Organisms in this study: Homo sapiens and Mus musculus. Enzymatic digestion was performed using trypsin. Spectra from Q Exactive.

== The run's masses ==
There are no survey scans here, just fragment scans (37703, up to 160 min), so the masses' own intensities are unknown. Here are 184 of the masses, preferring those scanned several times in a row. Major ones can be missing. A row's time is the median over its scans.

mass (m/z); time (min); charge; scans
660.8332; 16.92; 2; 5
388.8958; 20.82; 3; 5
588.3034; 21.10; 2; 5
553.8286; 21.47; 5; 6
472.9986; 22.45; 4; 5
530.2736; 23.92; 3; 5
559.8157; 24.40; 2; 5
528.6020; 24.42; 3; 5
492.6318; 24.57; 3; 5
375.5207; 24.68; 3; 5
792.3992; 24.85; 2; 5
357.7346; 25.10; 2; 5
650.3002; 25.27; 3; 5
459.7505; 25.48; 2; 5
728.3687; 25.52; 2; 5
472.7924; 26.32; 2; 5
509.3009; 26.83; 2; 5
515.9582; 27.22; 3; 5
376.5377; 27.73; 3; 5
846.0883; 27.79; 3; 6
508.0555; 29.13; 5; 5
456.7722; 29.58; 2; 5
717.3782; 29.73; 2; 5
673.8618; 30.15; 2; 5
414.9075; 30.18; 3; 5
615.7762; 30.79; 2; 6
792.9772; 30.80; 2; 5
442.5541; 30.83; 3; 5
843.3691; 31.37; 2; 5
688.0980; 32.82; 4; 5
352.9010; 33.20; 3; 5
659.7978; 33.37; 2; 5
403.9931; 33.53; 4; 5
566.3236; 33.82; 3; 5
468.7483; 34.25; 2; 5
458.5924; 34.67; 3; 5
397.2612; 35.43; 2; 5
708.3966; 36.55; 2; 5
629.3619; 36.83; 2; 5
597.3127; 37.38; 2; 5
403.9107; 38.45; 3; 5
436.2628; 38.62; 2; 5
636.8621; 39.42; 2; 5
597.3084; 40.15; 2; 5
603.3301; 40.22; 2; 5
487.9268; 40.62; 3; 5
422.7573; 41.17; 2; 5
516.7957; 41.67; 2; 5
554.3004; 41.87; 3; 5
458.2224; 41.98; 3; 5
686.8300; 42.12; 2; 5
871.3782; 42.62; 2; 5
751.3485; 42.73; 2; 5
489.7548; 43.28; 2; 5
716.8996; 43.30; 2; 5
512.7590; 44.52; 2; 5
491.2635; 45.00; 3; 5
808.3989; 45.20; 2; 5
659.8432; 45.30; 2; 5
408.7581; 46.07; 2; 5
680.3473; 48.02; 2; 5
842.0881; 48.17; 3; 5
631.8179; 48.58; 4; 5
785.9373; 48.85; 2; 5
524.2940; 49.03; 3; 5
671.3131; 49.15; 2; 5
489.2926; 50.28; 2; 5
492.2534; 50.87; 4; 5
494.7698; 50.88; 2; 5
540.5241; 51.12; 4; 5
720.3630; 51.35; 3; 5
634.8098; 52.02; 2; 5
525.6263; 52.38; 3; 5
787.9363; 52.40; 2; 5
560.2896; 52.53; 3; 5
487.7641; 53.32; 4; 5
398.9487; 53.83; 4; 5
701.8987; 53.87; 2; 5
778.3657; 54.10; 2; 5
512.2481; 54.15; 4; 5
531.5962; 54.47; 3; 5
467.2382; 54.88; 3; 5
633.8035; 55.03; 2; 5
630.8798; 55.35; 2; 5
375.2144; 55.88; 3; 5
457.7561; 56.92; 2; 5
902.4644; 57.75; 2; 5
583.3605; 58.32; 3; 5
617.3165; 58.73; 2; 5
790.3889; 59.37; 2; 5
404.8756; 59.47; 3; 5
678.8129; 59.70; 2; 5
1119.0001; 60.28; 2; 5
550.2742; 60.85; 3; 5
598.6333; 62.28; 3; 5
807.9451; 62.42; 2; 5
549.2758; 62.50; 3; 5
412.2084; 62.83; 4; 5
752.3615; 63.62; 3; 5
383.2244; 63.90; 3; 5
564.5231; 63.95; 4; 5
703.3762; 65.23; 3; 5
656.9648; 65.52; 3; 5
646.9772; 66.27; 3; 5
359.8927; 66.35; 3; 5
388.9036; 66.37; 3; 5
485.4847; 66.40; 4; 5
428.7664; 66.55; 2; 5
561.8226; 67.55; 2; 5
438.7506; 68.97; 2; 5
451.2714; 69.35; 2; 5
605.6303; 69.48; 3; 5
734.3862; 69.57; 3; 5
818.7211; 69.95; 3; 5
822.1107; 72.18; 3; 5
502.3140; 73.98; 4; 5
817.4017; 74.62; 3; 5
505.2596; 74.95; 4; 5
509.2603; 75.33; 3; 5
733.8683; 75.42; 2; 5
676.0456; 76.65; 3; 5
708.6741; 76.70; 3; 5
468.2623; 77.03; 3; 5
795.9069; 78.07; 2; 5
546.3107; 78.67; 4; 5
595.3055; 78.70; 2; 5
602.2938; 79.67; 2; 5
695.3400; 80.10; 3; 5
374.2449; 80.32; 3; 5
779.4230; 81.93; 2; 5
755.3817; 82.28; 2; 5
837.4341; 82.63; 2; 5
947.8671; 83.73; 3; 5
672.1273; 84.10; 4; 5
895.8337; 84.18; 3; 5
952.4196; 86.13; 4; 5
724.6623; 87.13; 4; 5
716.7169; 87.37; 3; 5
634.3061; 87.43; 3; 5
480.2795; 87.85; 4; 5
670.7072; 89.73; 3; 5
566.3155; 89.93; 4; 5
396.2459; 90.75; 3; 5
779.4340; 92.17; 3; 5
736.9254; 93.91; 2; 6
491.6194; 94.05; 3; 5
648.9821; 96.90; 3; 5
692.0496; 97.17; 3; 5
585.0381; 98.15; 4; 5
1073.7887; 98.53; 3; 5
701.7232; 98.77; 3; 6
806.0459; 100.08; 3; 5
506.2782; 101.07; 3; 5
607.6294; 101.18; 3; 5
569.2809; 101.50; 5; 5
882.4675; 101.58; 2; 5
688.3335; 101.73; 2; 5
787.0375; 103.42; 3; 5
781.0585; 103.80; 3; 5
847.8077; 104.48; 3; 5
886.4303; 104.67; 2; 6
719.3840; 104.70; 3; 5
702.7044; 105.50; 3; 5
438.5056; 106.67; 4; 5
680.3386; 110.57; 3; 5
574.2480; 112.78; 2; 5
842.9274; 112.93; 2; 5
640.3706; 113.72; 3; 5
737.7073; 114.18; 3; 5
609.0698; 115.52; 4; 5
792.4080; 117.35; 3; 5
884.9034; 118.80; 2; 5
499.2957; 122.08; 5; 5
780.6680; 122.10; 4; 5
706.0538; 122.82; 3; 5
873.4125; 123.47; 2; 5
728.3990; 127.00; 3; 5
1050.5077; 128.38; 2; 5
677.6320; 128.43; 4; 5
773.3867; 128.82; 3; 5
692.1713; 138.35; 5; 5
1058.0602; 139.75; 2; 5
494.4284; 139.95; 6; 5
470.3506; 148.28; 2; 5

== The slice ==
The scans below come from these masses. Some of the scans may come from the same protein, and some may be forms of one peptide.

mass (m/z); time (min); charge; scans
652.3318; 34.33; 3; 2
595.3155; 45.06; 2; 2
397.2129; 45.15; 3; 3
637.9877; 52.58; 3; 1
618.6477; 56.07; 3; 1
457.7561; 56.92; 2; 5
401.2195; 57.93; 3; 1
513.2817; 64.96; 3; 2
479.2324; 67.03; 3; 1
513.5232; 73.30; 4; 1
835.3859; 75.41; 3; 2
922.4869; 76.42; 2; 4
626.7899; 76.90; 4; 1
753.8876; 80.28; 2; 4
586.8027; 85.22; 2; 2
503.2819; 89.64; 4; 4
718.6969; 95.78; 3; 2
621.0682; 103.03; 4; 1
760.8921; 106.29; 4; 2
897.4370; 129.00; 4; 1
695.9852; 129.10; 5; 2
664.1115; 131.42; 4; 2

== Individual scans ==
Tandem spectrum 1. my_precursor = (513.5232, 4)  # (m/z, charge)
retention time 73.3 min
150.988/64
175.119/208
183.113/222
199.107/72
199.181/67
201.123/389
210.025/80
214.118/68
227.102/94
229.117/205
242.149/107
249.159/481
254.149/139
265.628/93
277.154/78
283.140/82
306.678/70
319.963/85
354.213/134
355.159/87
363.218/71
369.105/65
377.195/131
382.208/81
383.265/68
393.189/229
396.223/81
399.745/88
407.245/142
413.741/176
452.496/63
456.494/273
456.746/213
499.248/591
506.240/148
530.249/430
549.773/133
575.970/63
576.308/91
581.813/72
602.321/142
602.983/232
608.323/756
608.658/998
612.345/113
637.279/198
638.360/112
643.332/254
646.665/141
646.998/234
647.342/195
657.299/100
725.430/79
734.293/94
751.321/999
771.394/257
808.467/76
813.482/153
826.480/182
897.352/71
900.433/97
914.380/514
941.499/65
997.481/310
Peak assignments:
y1: 175.119
y3: 393.189
y4: 530.249
y4++: 265.628
y5: 643.332
y6: 771.394
y7: 900.433
y8: 997.481
y8++: 499.248
y9++: 549.773
y14+++: 575.970
y15+++: 608.323
y15++++: 456.494
y16+++: 646.665
b2: 229.117
y6-H2O++: 377.195
a2: 201.123
internal PEQ: 355.159
internal PTREK: 612.345
internal PTREKL: 725.430
y15++++ isotope: 456.746
y14+++ isotope: 576.308
y15+++ isotope: 608.658
y16+++ isotope: 646.998
Matches:
  IDPTREKLTPEQLHSMR | 99%
Protein: Cytochrome c oxidase assembly factor 3 homolog, mitochondrial (COA3, Q9Y2R0)
Looks chimeric with: IYNMEMAR, 2+, precursor 514.24. Ions: b2 277.154, y4 506.240, y5 637.279, y6 751.321, y7 914.380

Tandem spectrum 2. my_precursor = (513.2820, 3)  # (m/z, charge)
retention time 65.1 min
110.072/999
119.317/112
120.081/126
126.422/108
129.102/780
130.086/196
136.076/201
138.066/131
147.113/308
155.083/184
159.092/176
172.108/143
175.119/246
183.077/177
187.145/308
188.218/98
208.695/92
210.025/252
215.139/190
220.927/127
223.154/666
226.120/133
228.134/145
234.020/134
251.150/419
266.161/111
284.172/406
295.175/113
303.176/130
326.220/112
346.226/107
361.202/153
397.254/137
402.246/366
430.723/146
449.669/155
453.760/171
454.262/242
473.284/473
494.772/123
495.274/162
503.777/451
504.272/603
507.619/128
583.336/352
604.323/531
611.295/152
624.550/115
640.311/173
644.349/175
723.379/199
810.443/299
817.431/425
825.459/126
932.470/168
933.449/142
Peak assignments:
y1: 175.119
y3: 303.176
y4: 402.246
y5: 473.284
y6: 604.323
y9: 817.431
y10: 932.470
y13++: 644.349
b2: 251.150
b6++: 361.202
b3-H2O: 346.226
b5-NH3++: 295.175
a2: 223.154
internal AVG: 228.134
H immonium: 110.072
Matches:
  HILNKN[Deamidated]GGVMAVGAR | 95%
Protein: Translational activator of cytochrome c oxidase 1 (TACO1, Q9BSH4)

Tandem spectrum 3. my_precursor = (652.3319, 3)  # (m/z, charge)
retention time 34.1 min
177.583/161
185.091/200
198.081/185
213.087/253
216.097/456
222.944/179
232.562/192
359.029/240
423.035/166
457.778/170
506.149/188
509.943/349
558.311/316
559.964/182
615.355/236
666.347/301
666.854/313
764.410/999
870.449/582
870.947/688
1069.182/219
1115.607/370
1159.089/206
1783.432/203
Peak assignments:
y5: 615.355
y10: 1115.607
y10++: 558.311
y12++: 666.347
y14++: 764.410
y16++: 870.449
b2: 216.097
internal PD-CO: 185.091
internal PD: 213.087
y12++ isotope: 666.854
y16++ isotope: 870.947
Matches:
  SQPDPVDTPTSSKPQSKR | 90%
Protein: Proliferation marker protein Ki-67 (MKI67, P46013)

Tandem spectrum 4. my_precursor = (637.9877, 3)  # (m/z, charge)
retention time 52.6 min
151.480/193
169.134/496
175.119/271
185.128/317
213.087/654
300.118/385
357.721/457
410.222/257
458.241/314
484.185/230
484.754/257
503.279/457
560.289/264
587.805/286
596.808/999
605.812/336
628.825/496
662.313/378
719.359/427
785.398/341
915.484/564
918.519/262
Peak assignments:
y5: 503.279
y7: 719.359
y9: 915.484
y9++: 458.241
b2: 185.128
b5: 560.289
b7: 785.398
Matches:
  IAC[Carbamidomethyl]KSPQPDPVDTPASTK | 90%
Protein: Proliferation marker protein Ki-67 (MKI67, P46013)

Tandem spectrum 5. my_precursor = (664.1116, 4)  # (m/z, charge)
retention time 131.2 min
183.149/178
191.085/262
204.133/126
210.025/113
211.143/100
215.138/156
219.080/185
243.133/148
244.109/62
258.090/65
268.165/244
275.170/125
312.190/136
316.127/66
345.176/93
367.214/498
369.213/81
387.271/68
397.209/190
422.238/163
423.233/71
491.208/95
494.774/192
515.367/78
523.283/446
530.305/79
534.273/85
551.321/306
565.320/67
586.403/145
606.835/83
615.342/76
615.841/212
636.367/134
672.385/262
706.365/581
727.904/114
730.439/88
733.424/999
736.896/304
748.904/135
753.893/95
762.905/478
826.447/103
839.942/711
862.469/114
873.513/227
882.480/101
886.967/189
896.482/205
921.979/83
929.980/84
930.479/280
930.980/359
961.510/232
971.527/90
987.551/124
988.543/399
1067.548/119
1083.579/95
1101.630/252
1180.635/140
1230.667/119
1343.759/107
Peak assignments:
y2: 204.133
y3: 275.170
y4: 422.238
y5: 523.283
y6: 636.367
y7: 733.424
y7++: 367.214
y8: 862.469
y11++: 565.320
b3: 345.176
b12++: 706.365
b13++: 762.905
b15++: 839.942
b16++: 896.482
b13-H2O++: 753.893
internal PL-CO: 183.149
internal PL: 211.143
internal IT: 215.138
internal EI: 243.133
internal IPG: 268.165
internal PIT: 312.190
internal EIPG: 397.209
Matches:
  KSEPPPLDRVYEIPGLEPITFAGK | 90%
Protein: Large ribosomal subunit protein mL37 (MRPL37, Q9BZE1)

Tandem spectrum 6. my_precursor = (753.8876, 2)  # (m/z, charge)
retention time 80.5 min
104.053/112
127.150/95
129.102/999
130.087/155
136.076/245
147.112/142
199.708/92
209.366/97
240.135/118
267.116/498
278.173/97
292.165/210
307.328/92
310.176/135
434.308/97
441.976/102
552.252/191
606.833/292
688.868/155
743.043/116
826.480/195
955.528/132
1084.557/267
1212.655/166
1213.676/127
Peak assignments:
y1: 147.112
y2: 310.176
y7: 826.480
y8: 955.528
y9: 1084.557
y10: 1212.655
y10++: 606.833
b4: 552.252
y1-H2O: 129.102
y1-NH3: 130.087
y2-H2O: 292.165
a2: 267.116
M immonium: 104.053
Y immonium: 136.076
Matches:
  MYKEEGLKAFYK | 99%
Protein: Solute carrier family 25 member 3 (SLC25A3, Q00325)

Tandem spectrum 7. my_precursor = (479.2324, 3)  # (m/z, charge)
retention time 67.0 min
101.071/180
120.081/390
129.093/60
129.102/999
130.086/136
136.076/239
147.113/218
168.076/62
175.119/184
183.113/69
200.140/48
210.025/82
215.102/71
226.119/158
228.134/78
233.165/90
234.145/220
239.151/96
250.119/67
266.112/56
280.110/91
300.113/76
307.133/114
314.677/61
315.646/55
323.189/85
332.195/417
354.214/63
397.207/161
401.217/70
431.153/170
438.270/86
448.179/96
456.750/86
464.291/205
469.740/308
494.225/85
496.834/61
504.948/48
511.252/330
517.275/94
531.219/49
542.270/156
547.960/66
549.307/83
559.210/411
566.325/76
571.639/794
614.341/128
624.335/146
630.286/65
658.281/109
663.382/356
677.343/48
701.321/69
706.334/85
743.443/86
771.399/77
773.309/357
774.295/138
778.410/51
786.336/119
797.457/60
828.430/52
Peak assignments:
y1: 147.113
y3: 438.270
y4: 566.325
y5: 663.382
y5++: 332.195
y6: 778.410
b2: 300.113
b3: 431.153
b4: 559.210
b4++: 280.110
b5: 658.281
b6: 773.309
y1-H2O: 129.102
y1-NH3: 130.086
y4-NH3: 549.307
a4: 531.219
a5: 630.286
internal PQK: 354.214
internal PQKY: 517.275
Q immonium: 101.071
Y immonium: 136.076
Matches:
  C[Pyro-carbamidomethyl]RMQVDPQKYK | 75%
Protein: Solute carrier family 25 member 3 (SLC25A3, Q00325), if the peptide is right

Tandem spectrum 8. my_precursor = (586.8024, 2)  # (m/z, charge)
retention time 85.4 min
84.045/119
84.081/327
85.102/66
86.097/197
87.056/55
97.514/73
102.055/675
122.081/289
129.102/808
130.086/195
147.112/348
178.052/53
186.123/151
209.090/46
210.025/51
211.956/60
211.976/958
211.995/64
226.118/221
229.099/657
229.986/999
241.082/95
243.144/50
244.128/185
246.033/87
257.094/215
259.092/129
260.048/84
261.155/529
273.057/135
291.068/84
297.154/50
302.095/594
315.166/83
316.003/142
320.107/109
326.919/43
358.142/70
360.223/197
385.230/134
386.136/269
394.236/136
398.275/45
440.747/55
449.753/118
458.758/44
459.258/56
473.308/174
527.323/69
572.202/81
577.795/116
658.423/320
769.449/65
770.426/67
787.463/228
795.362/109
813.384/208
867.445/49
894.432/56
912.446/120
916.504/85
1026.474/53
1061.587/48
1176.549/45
Peak assignments:
y1: 147.112
y2: 261.155
y3: 360.223
y4: 473.308
y6: 658.423
y7: 787.463
y7++: 394.236
y8: 916.504
y8++: 458.758
b2: 257.094
b3: 386.136
b5: 572.202
b7: 813.384
b8: 912.446
y1-H2O: 129.102
y1-NH3: 130.086
y2-H2O: 243.144
y2-NH3: 244.128
y7-H2O: 769.449
y7-H2O++: 385.230
y8-H2O++: 449.753
b7-H2O: 795.362
b8-H2O: 894.432
a2: 229.099
a3: 358.142
precursor-H2O++: 577.795
internal GK: 186.123
internal EE-H2O: 241.082
internal EE: 259.092
internal EGK-H2O: 297.154
internal EGK: 315.166
internal GKLV: 398.275
E-H2O immonium: 84.045
K-NH3 immonium: 84.081
L/I immonium: 86.097
N immonium: 87.056
E immonium: 102.055
Matches:
  C[Pyro-carbamidomethyl]LEEGKLVNK | 75%
Protein: NADH dehydrogenase [ubiquinone] 1 alpha subcomplex subunit 8 (NDUFA8, P51970), if the peptide is right

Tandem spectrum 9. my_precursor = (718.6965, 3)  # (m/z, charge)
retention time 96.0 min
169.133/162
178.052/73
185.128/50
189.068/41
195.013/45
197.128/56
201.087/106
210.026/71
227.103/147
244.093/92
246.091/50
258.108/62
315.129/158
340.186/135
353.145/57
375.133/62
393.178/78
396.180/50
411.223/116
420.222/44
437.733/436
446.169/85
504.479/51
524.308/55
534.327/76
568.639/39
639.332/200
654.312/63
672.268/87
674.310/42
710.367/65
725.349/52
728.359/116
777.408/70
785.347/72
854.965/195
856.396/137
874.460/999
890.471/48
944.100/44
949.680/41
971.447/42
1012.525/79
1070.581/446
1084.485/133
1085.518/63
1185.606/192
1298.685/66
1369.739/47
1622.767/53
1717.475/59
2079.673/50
Peak assignments:
y5: 534.327
y7: 777.408
y8: 874.460
y8++: 437.733
y10: 1070.581
y11: 1185.606
y12: 1298.685
y13: 1369.739
y16++: 854.965
y17++: 890.471
b2: 189.068
b3: 246.091
b4: 375.133
b5: 446.169
b7: 672.268
b8: 785.347
b9: 856.396
b11: 1084.485
internal PV-CO: 169.133
internal LA: 185.128
internal PV: 197.128
internal EA: 201.087
internal PE: 227.103
internal QD: 244.093
internal GEA: 258.108
internal QDA: 315.129
internal PEL: 340.186
internal APEL: 411.223
internal PELAL: 524.308
internal PELALD: 639.332
Matches:
  MGGEAPELALDPVPQDASTKK | 99%
Protein: Apoptosis regulator BAX (BAX, Q07812)

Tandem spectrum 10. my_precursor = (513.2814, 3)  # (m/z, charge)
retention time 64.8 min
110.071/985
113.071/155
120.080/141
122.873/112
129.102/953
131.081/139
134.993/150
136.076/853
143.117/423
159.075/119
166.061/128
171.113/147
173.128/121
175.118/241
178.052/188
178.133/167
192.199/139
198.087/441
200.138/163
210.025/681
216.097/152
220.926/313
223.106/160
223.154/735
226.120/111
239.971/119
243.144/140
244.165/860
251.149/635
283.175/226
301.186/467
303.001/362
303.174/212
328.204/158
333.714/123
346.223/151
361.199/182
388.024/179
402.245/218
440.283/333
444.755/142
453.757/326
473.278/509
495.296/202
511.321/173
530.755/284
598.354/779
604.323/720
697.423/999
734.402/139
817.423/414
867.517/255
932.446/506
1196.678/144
The same precursor as scan 2 and at about the same time. Shared peaks include that scan's b2, b6++, y1, y3, y4, y5, y6 and y9.
Peak assignments:
y1: 175.118
y3: 303.174
y4: 402.245
y5: 473.278
y6: 604.323
y9: 817.423
y10: 932.446
b2: 251.149
b6++: 361.199
b3-H2O: 346.223
a2: 223.154
H immonium: 110.071
Matches:
  HILNKN[Deamidated]GGVMAVGAR | 90%
Protein: Translational activator of cytochrome c oxidase 1 (TACO1, Q9BSH4)

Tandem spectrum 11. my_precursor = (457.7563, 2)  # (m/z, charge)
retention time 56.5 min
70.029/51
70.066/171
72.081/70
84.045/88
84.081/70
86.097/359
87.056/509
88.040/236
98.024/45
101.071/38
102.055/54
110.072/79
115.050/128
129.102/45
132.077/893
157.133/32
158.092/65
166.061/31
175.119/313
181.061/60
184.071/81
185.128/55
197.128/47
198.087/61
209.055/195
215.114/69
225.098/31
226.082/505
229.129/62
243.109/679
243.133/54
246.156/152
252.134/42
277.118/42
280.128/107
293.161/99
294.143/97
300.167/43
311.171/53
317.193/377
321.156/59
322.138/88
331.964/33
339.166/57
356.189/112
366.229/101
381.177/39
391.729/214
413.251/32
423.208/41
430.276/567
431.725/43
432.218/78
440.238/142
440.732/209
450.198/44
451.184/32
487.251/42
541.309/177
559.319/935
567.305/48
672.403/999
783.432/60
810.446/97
Peak assignments:
y1: 175.119
y2: 246.156
y3: 317.193
y4: 430.276
y5: 559.319
y6: 672.403
b2: 243.109
b3: 356.189
y1-NH3: 158.092
y2-NH3: 229.129
y3-NH3: 300.167
y4-NH3: 413.251
y5-H2O: 541.309
y7-NH3: 783.432
y7-H2O++: 391.729
b2-H2O: 225.098
b2-NH3: 226.082
b3-NH3: 339.166
a1: 87.056
a2: 215.114
internal LA-CO: 157.133
internal LA: 185.128
internal LE: 243.133
E-H2O immonium: 84.045
L/I immonium: 86.097
Q immonium: 101.071
E immonium: 102.055
Matches:
  NQLELAAR | 99%
Protein: Mitochondrial inner membrane protein OXA1L (OXA1L, Q15070)

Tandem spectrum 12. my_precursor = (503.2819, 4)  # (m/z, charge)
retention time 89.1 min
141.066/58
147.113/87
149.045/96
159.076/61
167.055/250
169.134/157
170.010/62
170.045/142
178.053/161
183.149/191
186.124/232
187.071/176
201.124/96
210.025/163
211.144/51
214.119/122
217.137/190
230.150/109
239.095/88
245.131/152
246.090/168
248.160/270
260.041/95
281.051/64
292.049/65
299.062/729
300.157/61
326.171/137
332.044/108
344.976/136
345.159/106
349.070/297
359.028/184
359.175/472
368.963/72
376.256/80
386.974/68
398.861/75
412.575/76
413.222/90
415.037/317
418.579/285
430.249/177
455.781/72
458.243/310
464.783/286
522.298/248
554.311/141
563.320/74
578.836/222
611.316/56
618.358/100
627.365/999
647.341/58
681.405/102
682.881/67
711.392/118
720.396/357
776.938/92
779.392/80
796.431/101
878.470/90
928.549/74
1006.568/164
Peak assignments:
y1: 147.113
y2: 248.160
y3: 376.256
y8: 928.549
y8++: 464.783
y9++: 522.298
y10++: 578.836
y11++: 627.365
y11+++: 418.579
y13++: 720.396
y14++: 776.938
b2: 245.131
b3: 359.175
b4: 458.243
y2-H2O: 230.150
y8-H2O++: 455.781
y11-H2O++: 618.358
y12-H2O++: 682.881
y13-H2O++: 711.392
b6-NH3: 611.316
a2: 217.137
a4: 430.249
internal GE-CO: 159.076
internal PI-CO: 183.149
internal NV-CO: 186.124
internal GE: 187.071
internal PI: 211.144
internal NV: 214.119
internal MN: 246.090
internal IGE: 300.157
internal PID: 326.171
internal MNV: 345.159
Matches:
  IMNVIGEPIDERGPIKTK | 99%
Protein: ATP synthase F(1) complex subunit beta, mitochondrial (ATP5F1B, P06576)

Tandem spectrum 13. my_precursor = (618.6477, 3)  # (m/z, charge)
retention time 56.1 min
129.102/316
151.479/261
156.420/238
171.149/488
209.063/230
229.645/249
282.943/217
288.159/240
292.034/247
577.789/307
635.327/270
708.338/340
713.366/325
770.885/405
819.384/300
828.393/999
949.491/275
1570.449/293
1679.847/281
Peak assignments:
y10++: 577.789
y13++: 713.366
y14++: 770.885
y15++: 828.393
y15-H2O++: 819.384
a2: 171.149
Matches:
  VVDN[Deamidated]SALGNSPYHRAPR | 90%
Protein: Large ribosomal subunit protein uL14m (MRPL14, Q6P1L8)

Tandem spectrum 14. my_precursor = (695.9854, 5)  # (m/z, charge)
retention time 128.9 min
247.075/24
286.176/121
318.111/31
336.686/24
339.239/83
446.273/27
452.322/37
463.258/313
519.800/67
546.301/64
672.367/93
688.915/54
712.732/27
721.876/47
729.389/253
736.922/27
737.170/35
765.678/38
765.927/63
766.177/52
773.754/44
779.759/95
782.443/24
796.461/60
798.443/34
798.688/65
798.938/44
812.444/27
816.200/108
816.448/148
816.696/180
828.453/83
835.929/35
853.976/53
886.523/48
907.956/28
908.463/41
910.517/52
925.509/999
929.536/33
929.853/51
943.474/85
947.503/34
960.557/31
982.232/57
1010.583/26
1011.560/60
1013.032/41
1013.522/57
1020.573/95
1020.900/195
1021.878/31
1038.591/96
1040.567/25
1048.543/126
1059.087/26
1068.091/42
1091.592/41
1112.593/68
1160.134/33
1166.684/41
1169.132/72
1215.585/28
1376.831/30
Peak assignments:
y4: 446.273
y6: 672.367
y6++: 336.686
y7: 729.389
y8: 828.453
y9: 925.509
y9++: 463.258
y10: 1038.591
y10++: 519.800
y11: 1166.684
y13: 1376.831
y13++: 688.915
y16++: 796.461
y17++: 853.976
y18++: 910.517
y26+++: 886.523
y27+++: 929.536
y29+++: 982.232
y30+++: 1020.573
b3: 286.176
internal MD: 247.075
internal AMD: 318.111
internal PIK: 339.239
internal PIKI: 452.322
y30+++ isotope: 1020.900
Matches:
  TIAMDGTEGLVRGQKVLDSGAPIKIPVGPETLGR | 90%
Protein: ATP synthase F(1) complex subunit beta, mitochondrial (ATP5F1B, P06576)

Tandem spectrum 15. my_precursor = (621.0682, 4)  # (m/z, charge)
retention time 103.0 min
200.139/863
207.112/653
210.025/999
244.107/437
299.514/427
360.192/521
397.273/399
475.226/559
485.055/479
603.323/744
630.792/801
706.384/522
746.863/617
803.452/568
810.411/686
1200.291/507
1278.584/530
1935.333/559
Peak assignments:
y4: 475.226
y5: 603.323
y10: 1278.584
y12++: 746.863
b6: 706.384
b7: 803.452
y10-H2O++: 630.792
internal PVY: 360.192
Matches:
  FAKPVYPGQTLQTEMWKEGNR at M+1 | 90%
Protein: Peroxisomal multifunctional enzyme type 2 (HSD17B4, P51659)

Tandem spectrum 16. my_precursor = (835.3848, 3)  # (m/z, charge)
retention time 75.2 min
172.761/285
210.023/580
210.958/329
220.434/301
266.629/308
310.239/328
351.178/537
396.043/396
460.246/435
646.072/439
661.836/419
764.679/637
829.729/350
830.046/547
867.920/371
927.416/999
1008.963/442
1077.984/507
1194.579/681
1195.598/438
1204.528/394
Peak assignments:
y9: 1194.579
y10++: 661.836
y15++: 927.416
y16++: 1008.963
b4: 351.178
Matches:
  AAAHHYGAQC[Carbamidomethyl]DKPNKEFMLC[Carbamidomethyl]R | 90%
Protein: NADH dehydrogenase [ubiquinone] 1 alpha subcomplex subunit 8 (NDUFA8, P51970)

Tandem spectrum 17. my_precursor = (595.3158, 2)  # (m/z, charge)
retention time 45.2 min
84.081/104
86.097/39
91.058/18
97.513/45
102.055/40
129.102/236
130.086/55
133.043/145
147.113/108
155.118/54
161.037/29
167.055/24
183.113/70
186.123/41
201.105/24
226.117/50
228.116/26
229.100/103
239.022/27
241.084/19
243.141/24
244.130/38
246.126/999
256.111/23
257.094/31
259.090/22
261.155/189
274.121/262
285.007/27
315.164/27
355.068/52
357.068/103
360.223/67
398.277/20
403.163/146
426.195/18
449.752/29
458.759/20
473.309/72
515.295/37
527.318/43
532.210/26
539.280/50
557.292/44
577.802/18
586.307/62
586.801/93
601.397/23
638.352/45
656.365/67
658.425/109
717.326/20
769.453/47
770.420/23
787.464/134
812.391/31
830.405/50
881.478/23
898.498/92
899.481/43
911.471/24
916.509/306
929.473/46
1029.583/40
Peak assignments:
y1: 147.113
y2: 261.155
y3: 360.223
y4: 473.309
y5: 601.397
y6: 658.425
y7: 787.464
y8: 916.509
y8++: 458.759
y9: 1029.583
y9++: 515.295
b2: 274.121
b3: 403.163
b4: 532.210
b6: 717.326
b7: 830.405
b8: 929.473
y1-H2O: 129.102
y1-NH3: 130.086
y2-NH3: 244.130
y7-H2O: 769.453
y8-H2O: 898.498
y8-NH3: 899.481
y8-H2O++: 449.752
b2-H2O: 256.111
b7-H2O: 812.391
b8-H2O: 911.471
a1: 133.043
a2: 246.126
precursor-H2O++: 586.307
precursor-NH3++: 586.801
internal GK: 186.123
internal EE: 259.090
internal EGK: 315.164
internal GKLV: 398.277
K-NH3 immonium: 84.081
L/I immonium: 86.097
E immonium: 102.055
Matches:
  C[Carbamidomethyl]LEEGKLVNK | 99%
Protein: NADH dehydrogenase [ubiquinone] 1 alpha subcomplex subunit 8 (NDUFA8, P51970)

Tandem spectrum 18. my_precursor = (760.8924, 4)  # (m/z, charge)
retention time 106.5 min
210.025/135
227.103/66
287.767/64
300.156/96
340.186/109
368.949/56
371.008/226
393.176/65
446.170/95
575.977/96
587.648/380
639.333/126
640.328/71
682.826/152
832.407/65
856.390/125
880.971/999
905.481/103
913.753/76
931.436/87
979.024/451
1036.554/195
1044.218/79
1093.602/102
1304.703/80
Compared with scan 9, this peptide measures about 886.47 Da heavier. Recurring here: that scan's b5 and b9. Shifted by that mass, divided by the ion's charge: scan 9's y8++ to 880.971 (y15++ here).
Peak assignments:
y7: 905.481
y15++: 880.971
y15+++: 587.648
y17++: 979.024
y18++: 1036.554
b5: 446.170
b9: 856.390
internal PE: 227.103
internal ALD: 300.156
internal PEL: 340.186
internal PELALD: 639.333
Matches:
  MGGEAPELALDPVPQDASTKKLSEC[Carbamidomethyl]LKR | 60%
Protein: Apoptosis regulator BAX (BAX, Q07812), if the peptide is right

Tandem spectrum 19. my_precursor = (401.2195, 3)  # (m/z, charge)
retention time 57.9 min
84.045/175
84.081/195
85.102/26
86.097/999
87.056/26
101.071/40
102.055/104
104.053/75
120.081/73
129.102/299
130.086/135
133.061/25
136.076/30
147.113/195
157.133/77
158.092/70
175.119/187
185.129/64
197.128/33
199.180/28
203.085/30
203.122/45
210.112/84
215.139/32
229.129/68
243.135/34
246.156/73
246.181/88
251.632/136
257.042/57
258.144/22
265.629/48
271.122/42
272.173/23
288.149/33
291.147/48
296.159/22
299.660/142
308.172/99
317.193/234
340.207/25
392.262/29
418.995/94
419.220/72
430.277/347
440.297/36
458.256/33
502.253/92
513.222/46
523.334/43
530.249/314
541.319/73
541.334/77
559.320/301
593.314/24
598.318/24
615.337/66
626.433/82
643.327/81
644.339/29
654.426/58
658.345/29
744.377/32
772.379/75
Against scan 11, this peptide measures about 287.14 Da heavier. Recurring here: scan 11's y1, y2, y3, y4 and y5. Shifted by that mass: scan 11's b2 to 530.249 (b4 here), b3 to 643.327 (b5 here).
Peak assignments:
y1: 175.119
y2: 246.156
y3: 317.193
y4: 430.277
y5: 559.320
b2: 288.149
b4: 530.249
b4++: 265.629
b5: 643.327
b6: 772.379
y1-NH3: 158.092
y2-NH3: 229.129
b2-NH3: 271.122
b4-NH3: 513.222
a4: 502.253
a5: 615.337
a6: 744.377
internal LA-CO: 157.133
internal LA: 185.129
internal LE-CO: 215.139
internal LE: 243.135
E-H2O immonium: 84.045
L/I immonium: 86.097
N immonium: 87.056
Q immonium: 101.071
E immonium: 102.055
M immonium: 104.053
Matches:
  MRNQLELAAR | 99%
Protein: Mitochondrial inner membrane protein OXA1L (OXA1L, Q15070)

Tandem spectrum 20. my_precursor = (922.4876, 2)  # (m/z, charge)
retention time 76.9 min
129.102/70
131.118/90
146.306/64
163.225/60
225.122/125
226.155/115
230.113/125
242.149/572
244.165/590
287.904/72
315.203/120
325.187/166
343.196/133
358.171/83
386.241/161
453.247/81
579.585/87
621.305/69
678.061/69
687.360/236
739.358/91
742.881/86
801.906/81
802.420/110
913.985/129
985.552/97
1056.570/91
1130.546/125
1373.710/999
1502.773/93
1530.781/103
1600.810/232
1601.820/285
Peak assignments:
y2: 244.165
y3: 315.203
y4: 386.241
y9: 985.552
y10: 1056.570
y13: 1373.710
y13++: 687.360
y15++: 801.906
b2: 242.149
b3: 343.196
b15: 1600.810
y1-H2O: 129.102
y2-H2O: 226.155
y14-NH3++: 742.881
b2-NH3: 225.122
b3-H2O: 325.187
b4-H2O: 453.247
precursor-NH3++: 913.985
internal QT: 230.113
internal QTQ: 358.171
b15 isotope: 1601.820
Matches:
  IQTQPGYANTLRDAAPK | 99%
Protein: Solute carrier family 25 member 3 (SLC25A3, Q00325)

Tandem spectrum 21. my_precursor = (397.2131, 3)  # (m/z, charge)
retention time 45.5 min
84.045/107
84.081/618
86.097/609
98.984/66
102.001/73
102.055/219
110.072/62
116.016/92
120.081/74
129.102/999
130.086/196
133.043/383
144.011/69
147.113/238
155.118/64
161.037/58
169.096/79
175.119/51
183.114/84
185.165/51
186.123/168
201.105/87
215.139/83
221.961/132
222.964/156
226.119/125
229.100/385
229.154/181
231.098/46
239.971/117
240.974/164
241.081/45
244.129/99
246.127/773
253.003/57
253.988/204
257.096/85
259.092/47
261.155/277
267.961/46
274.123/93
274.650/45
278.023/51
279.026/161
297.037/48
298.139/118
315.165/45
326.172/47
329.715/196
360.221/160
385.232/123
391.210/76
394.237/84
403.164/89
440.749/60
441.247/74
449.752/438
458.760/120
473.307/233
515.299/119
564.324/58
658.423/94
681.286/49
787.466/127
Same neutral mass as scan 17, at another charge and at about the same time. Shared peaks include that scan's y1, y2, y3, y4, y6, y7, y8++ and y9++.
Peak assignments:
y1: 147.113
y2: 261.155
y3: 360.221
y4: 473.307
y6: 658.423
y6++: 329.715
y7: 787.466
y7++: 394.237
y8++: 458.760
y9++: 515.299
b2: 274.123
b3: 403.164
y1-H2O: 129.102
y1-NH3: 130.086
y2-NH3: 244.129
y7-H2O++: 385.232
y8-H2O++: 449.752
a1: 133.043
a2: 246.127
precursor-H2O+++: 391.210
internal GK: 186.123
internal EE-CO: 231.098
internal EE-H2O: 241.081
internal EE: 259.092
internal EGK: 315.165
E-H2O immonium: 84.045
K-NH3 immonium: 84.081
L/I immonium: 86.097
E immonium: 102.055
Matches:
  C[Carbamidomethyl]LEEGKLVNK | 99%
Protein: NADH dehydrogenase [ubiquinone] 1 alpha subcomplex subunit 8 (NDUFA8, P51970)

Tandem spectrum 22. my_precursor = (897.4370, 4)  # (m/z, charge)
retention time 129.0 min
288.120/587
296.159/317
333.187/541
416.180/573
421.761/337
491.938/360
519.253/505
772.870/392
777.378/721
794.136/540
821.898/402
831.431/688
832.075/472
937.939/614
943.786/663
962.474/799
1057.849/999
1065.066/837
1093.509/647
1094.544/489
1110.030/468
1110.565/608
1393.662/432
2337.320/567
Peak assignments:
y3: 333.187
y5: 519.253
y9: 831.431
y10: 962.474
y11: 1093.509
y15++: 772.870
y30+++: 1057.849
b3: 288.120
b4: 416.180
b23+++: 832.075
Matches:
  SAEQPEQKAATEVSKELSESQVHMMAAAVADGTR | 60%
Protein: A-kinase anchor protein 12 (AKAP12, Q02952), if the peptide is right

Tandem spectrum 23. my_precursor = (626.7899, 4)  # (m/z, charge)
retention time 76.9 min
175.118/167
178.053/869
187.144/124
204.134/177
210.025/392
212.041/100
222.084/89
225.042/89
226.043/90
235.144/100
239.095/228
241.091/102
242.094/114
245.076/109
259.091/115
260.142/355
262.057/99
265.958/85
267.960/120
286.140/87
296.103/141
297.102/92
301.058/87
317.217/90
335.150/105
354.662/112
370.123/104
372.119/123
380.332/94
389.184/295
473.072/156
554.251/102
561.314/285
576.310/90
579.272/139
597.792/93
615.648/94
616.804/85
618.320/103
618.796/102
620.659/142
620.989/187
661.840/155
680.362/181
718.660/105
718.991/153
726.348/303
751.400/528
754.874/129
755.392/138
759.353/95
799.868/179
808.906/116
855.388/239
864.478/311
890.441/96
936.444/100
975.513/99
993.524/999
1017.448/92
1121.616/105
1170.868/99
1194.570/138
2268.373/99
Peak assignments:
y1: 175.118
y2: 335.150
y4: 579.272
y5: 726.348
y6: 855.388
y9: 1194.570
y9++: 597.792
y10++: 661.840
y17+++: 718.660
b7++: 354.662
y17+++ isotope: 718.991
Matches:
  AAAHHYGAQC[Carbamidomethyl]DKPNKEFMLC[Carbamidomethyl]R | 90%
Protein: NADH dehydrogenase [ubiquinone] 1 alpha subcomplex subunit 8 (NDUFA8, P51970)

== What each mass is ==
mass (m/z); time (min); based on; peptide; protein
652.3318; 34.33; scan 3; SQPDPVDTPTSSKPQSKR; MKI67
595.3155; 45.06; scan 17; C[Carbamidomethyl]LEEGKLVNK; NDUFA8
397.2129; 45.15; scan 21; C[Carbamidomethyl]LEEGKLVNK; NDUFA8
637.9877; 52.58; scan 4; IAC[Carbamidomethyl]KSPQPDPVDTPASTK; MKI67
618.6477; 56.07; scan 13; VVDN[Deamidated]SALGNSPYHRAPR; MRPL14
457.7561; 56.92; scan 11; NQLELAAR; OXA1L
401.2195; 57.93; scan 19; MRNQLELAAR; OXA1L
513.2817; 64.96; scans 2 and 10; HILNKN[Deamidated]GGVMAVGAR; TACO1
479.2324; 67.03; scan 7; C[Pyro-carbamidomethyl]RMQVDPQKYK (uncertain); SLC25A3, if the peptide is right
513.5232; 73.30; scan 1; IDPTREKLTPEQLHSMR; COA3
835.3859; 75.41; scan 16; AAAHHYGAQC[Carbamidomethyl]DKPNKEFMLC[Carbamidomethyl]R; NDUFA8
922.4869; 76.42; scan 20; IQTQPGYANTLRDAAPK; SLC25A3
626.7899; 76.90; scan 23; AAAHHYGAQC[Carbamidomethyl]DKPNKEFMLC[Carbamidomethyl]R; NDUFA8
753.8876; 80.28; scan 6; MYKEEGLKAFYK; SLC25A3
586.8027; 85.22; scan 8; C[Pyro-carbamidomethyl]LEEGKLVNK (uncertain); NDUFA8, if the peptide is right
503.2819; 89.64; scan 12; IMNVIGEPIDERGPIKTK; ATP5F1B
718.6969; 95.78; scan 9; MGGEAPELALDPVPQDASTKK; BAX
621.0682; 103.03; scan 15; FAKPVYPGQTLQTEMWKEGNR at M+1; HSD17B4
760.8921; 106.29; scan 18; MGGEAPELALDPVPQDASTKKLSEC[Carbamidomethyl]LKR (uncertain); BAX, if the peptide is right
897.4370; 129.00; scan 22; SAEQPEQKAATEVSKELSESQVHMMAAAVADGTR (uncertain); AKAP12, if the peptide is right
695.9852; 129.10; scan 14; TIAMDGTEGLVRGQKVLDSGAPIKIPVGPETLGR; ATP5F1B
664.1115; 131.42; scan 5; KSEPPPLDRVYEIPGLEPITFAGK; MRPL37

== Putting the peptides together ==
- Scans 3 and 4: 2 peptides of Proliferation marker protein Ki-67 (MKI67, P46013). These scans cover residues 1496-1513 and 2340-2357 of its 3256 residues.
- Scans 6 and 20: 2 peptides of Solute carrier family 25 member 3 (SLC25A3, Q00325). These scans cover residues 190-218 of its 362 residues. Scan 7 may belong here too.
- Scans 11 and 19: 2 peptides of Mitochondrial inner membrane protein OXA1L (OXA1L, Q15070). These scans cover residues 385-394 of its 435 residues.
- Scans 12 and 14: 2 peptides of ATP synthase F(1) complex subunit beta, mitochondrial (ATP5F1B, P06576). These scans cover residues 110-161 of its 529 residues.
- Scans 16, 17, 21 and 23: 2 peptides of NADH dehydrogenase [ubiquinone] 1 alpha subcomplex subunit 8 (NDUFA8, P51970). These scans cover residues 27-47 and 56-65 of its 172 residues. Scan 8 may belong here too.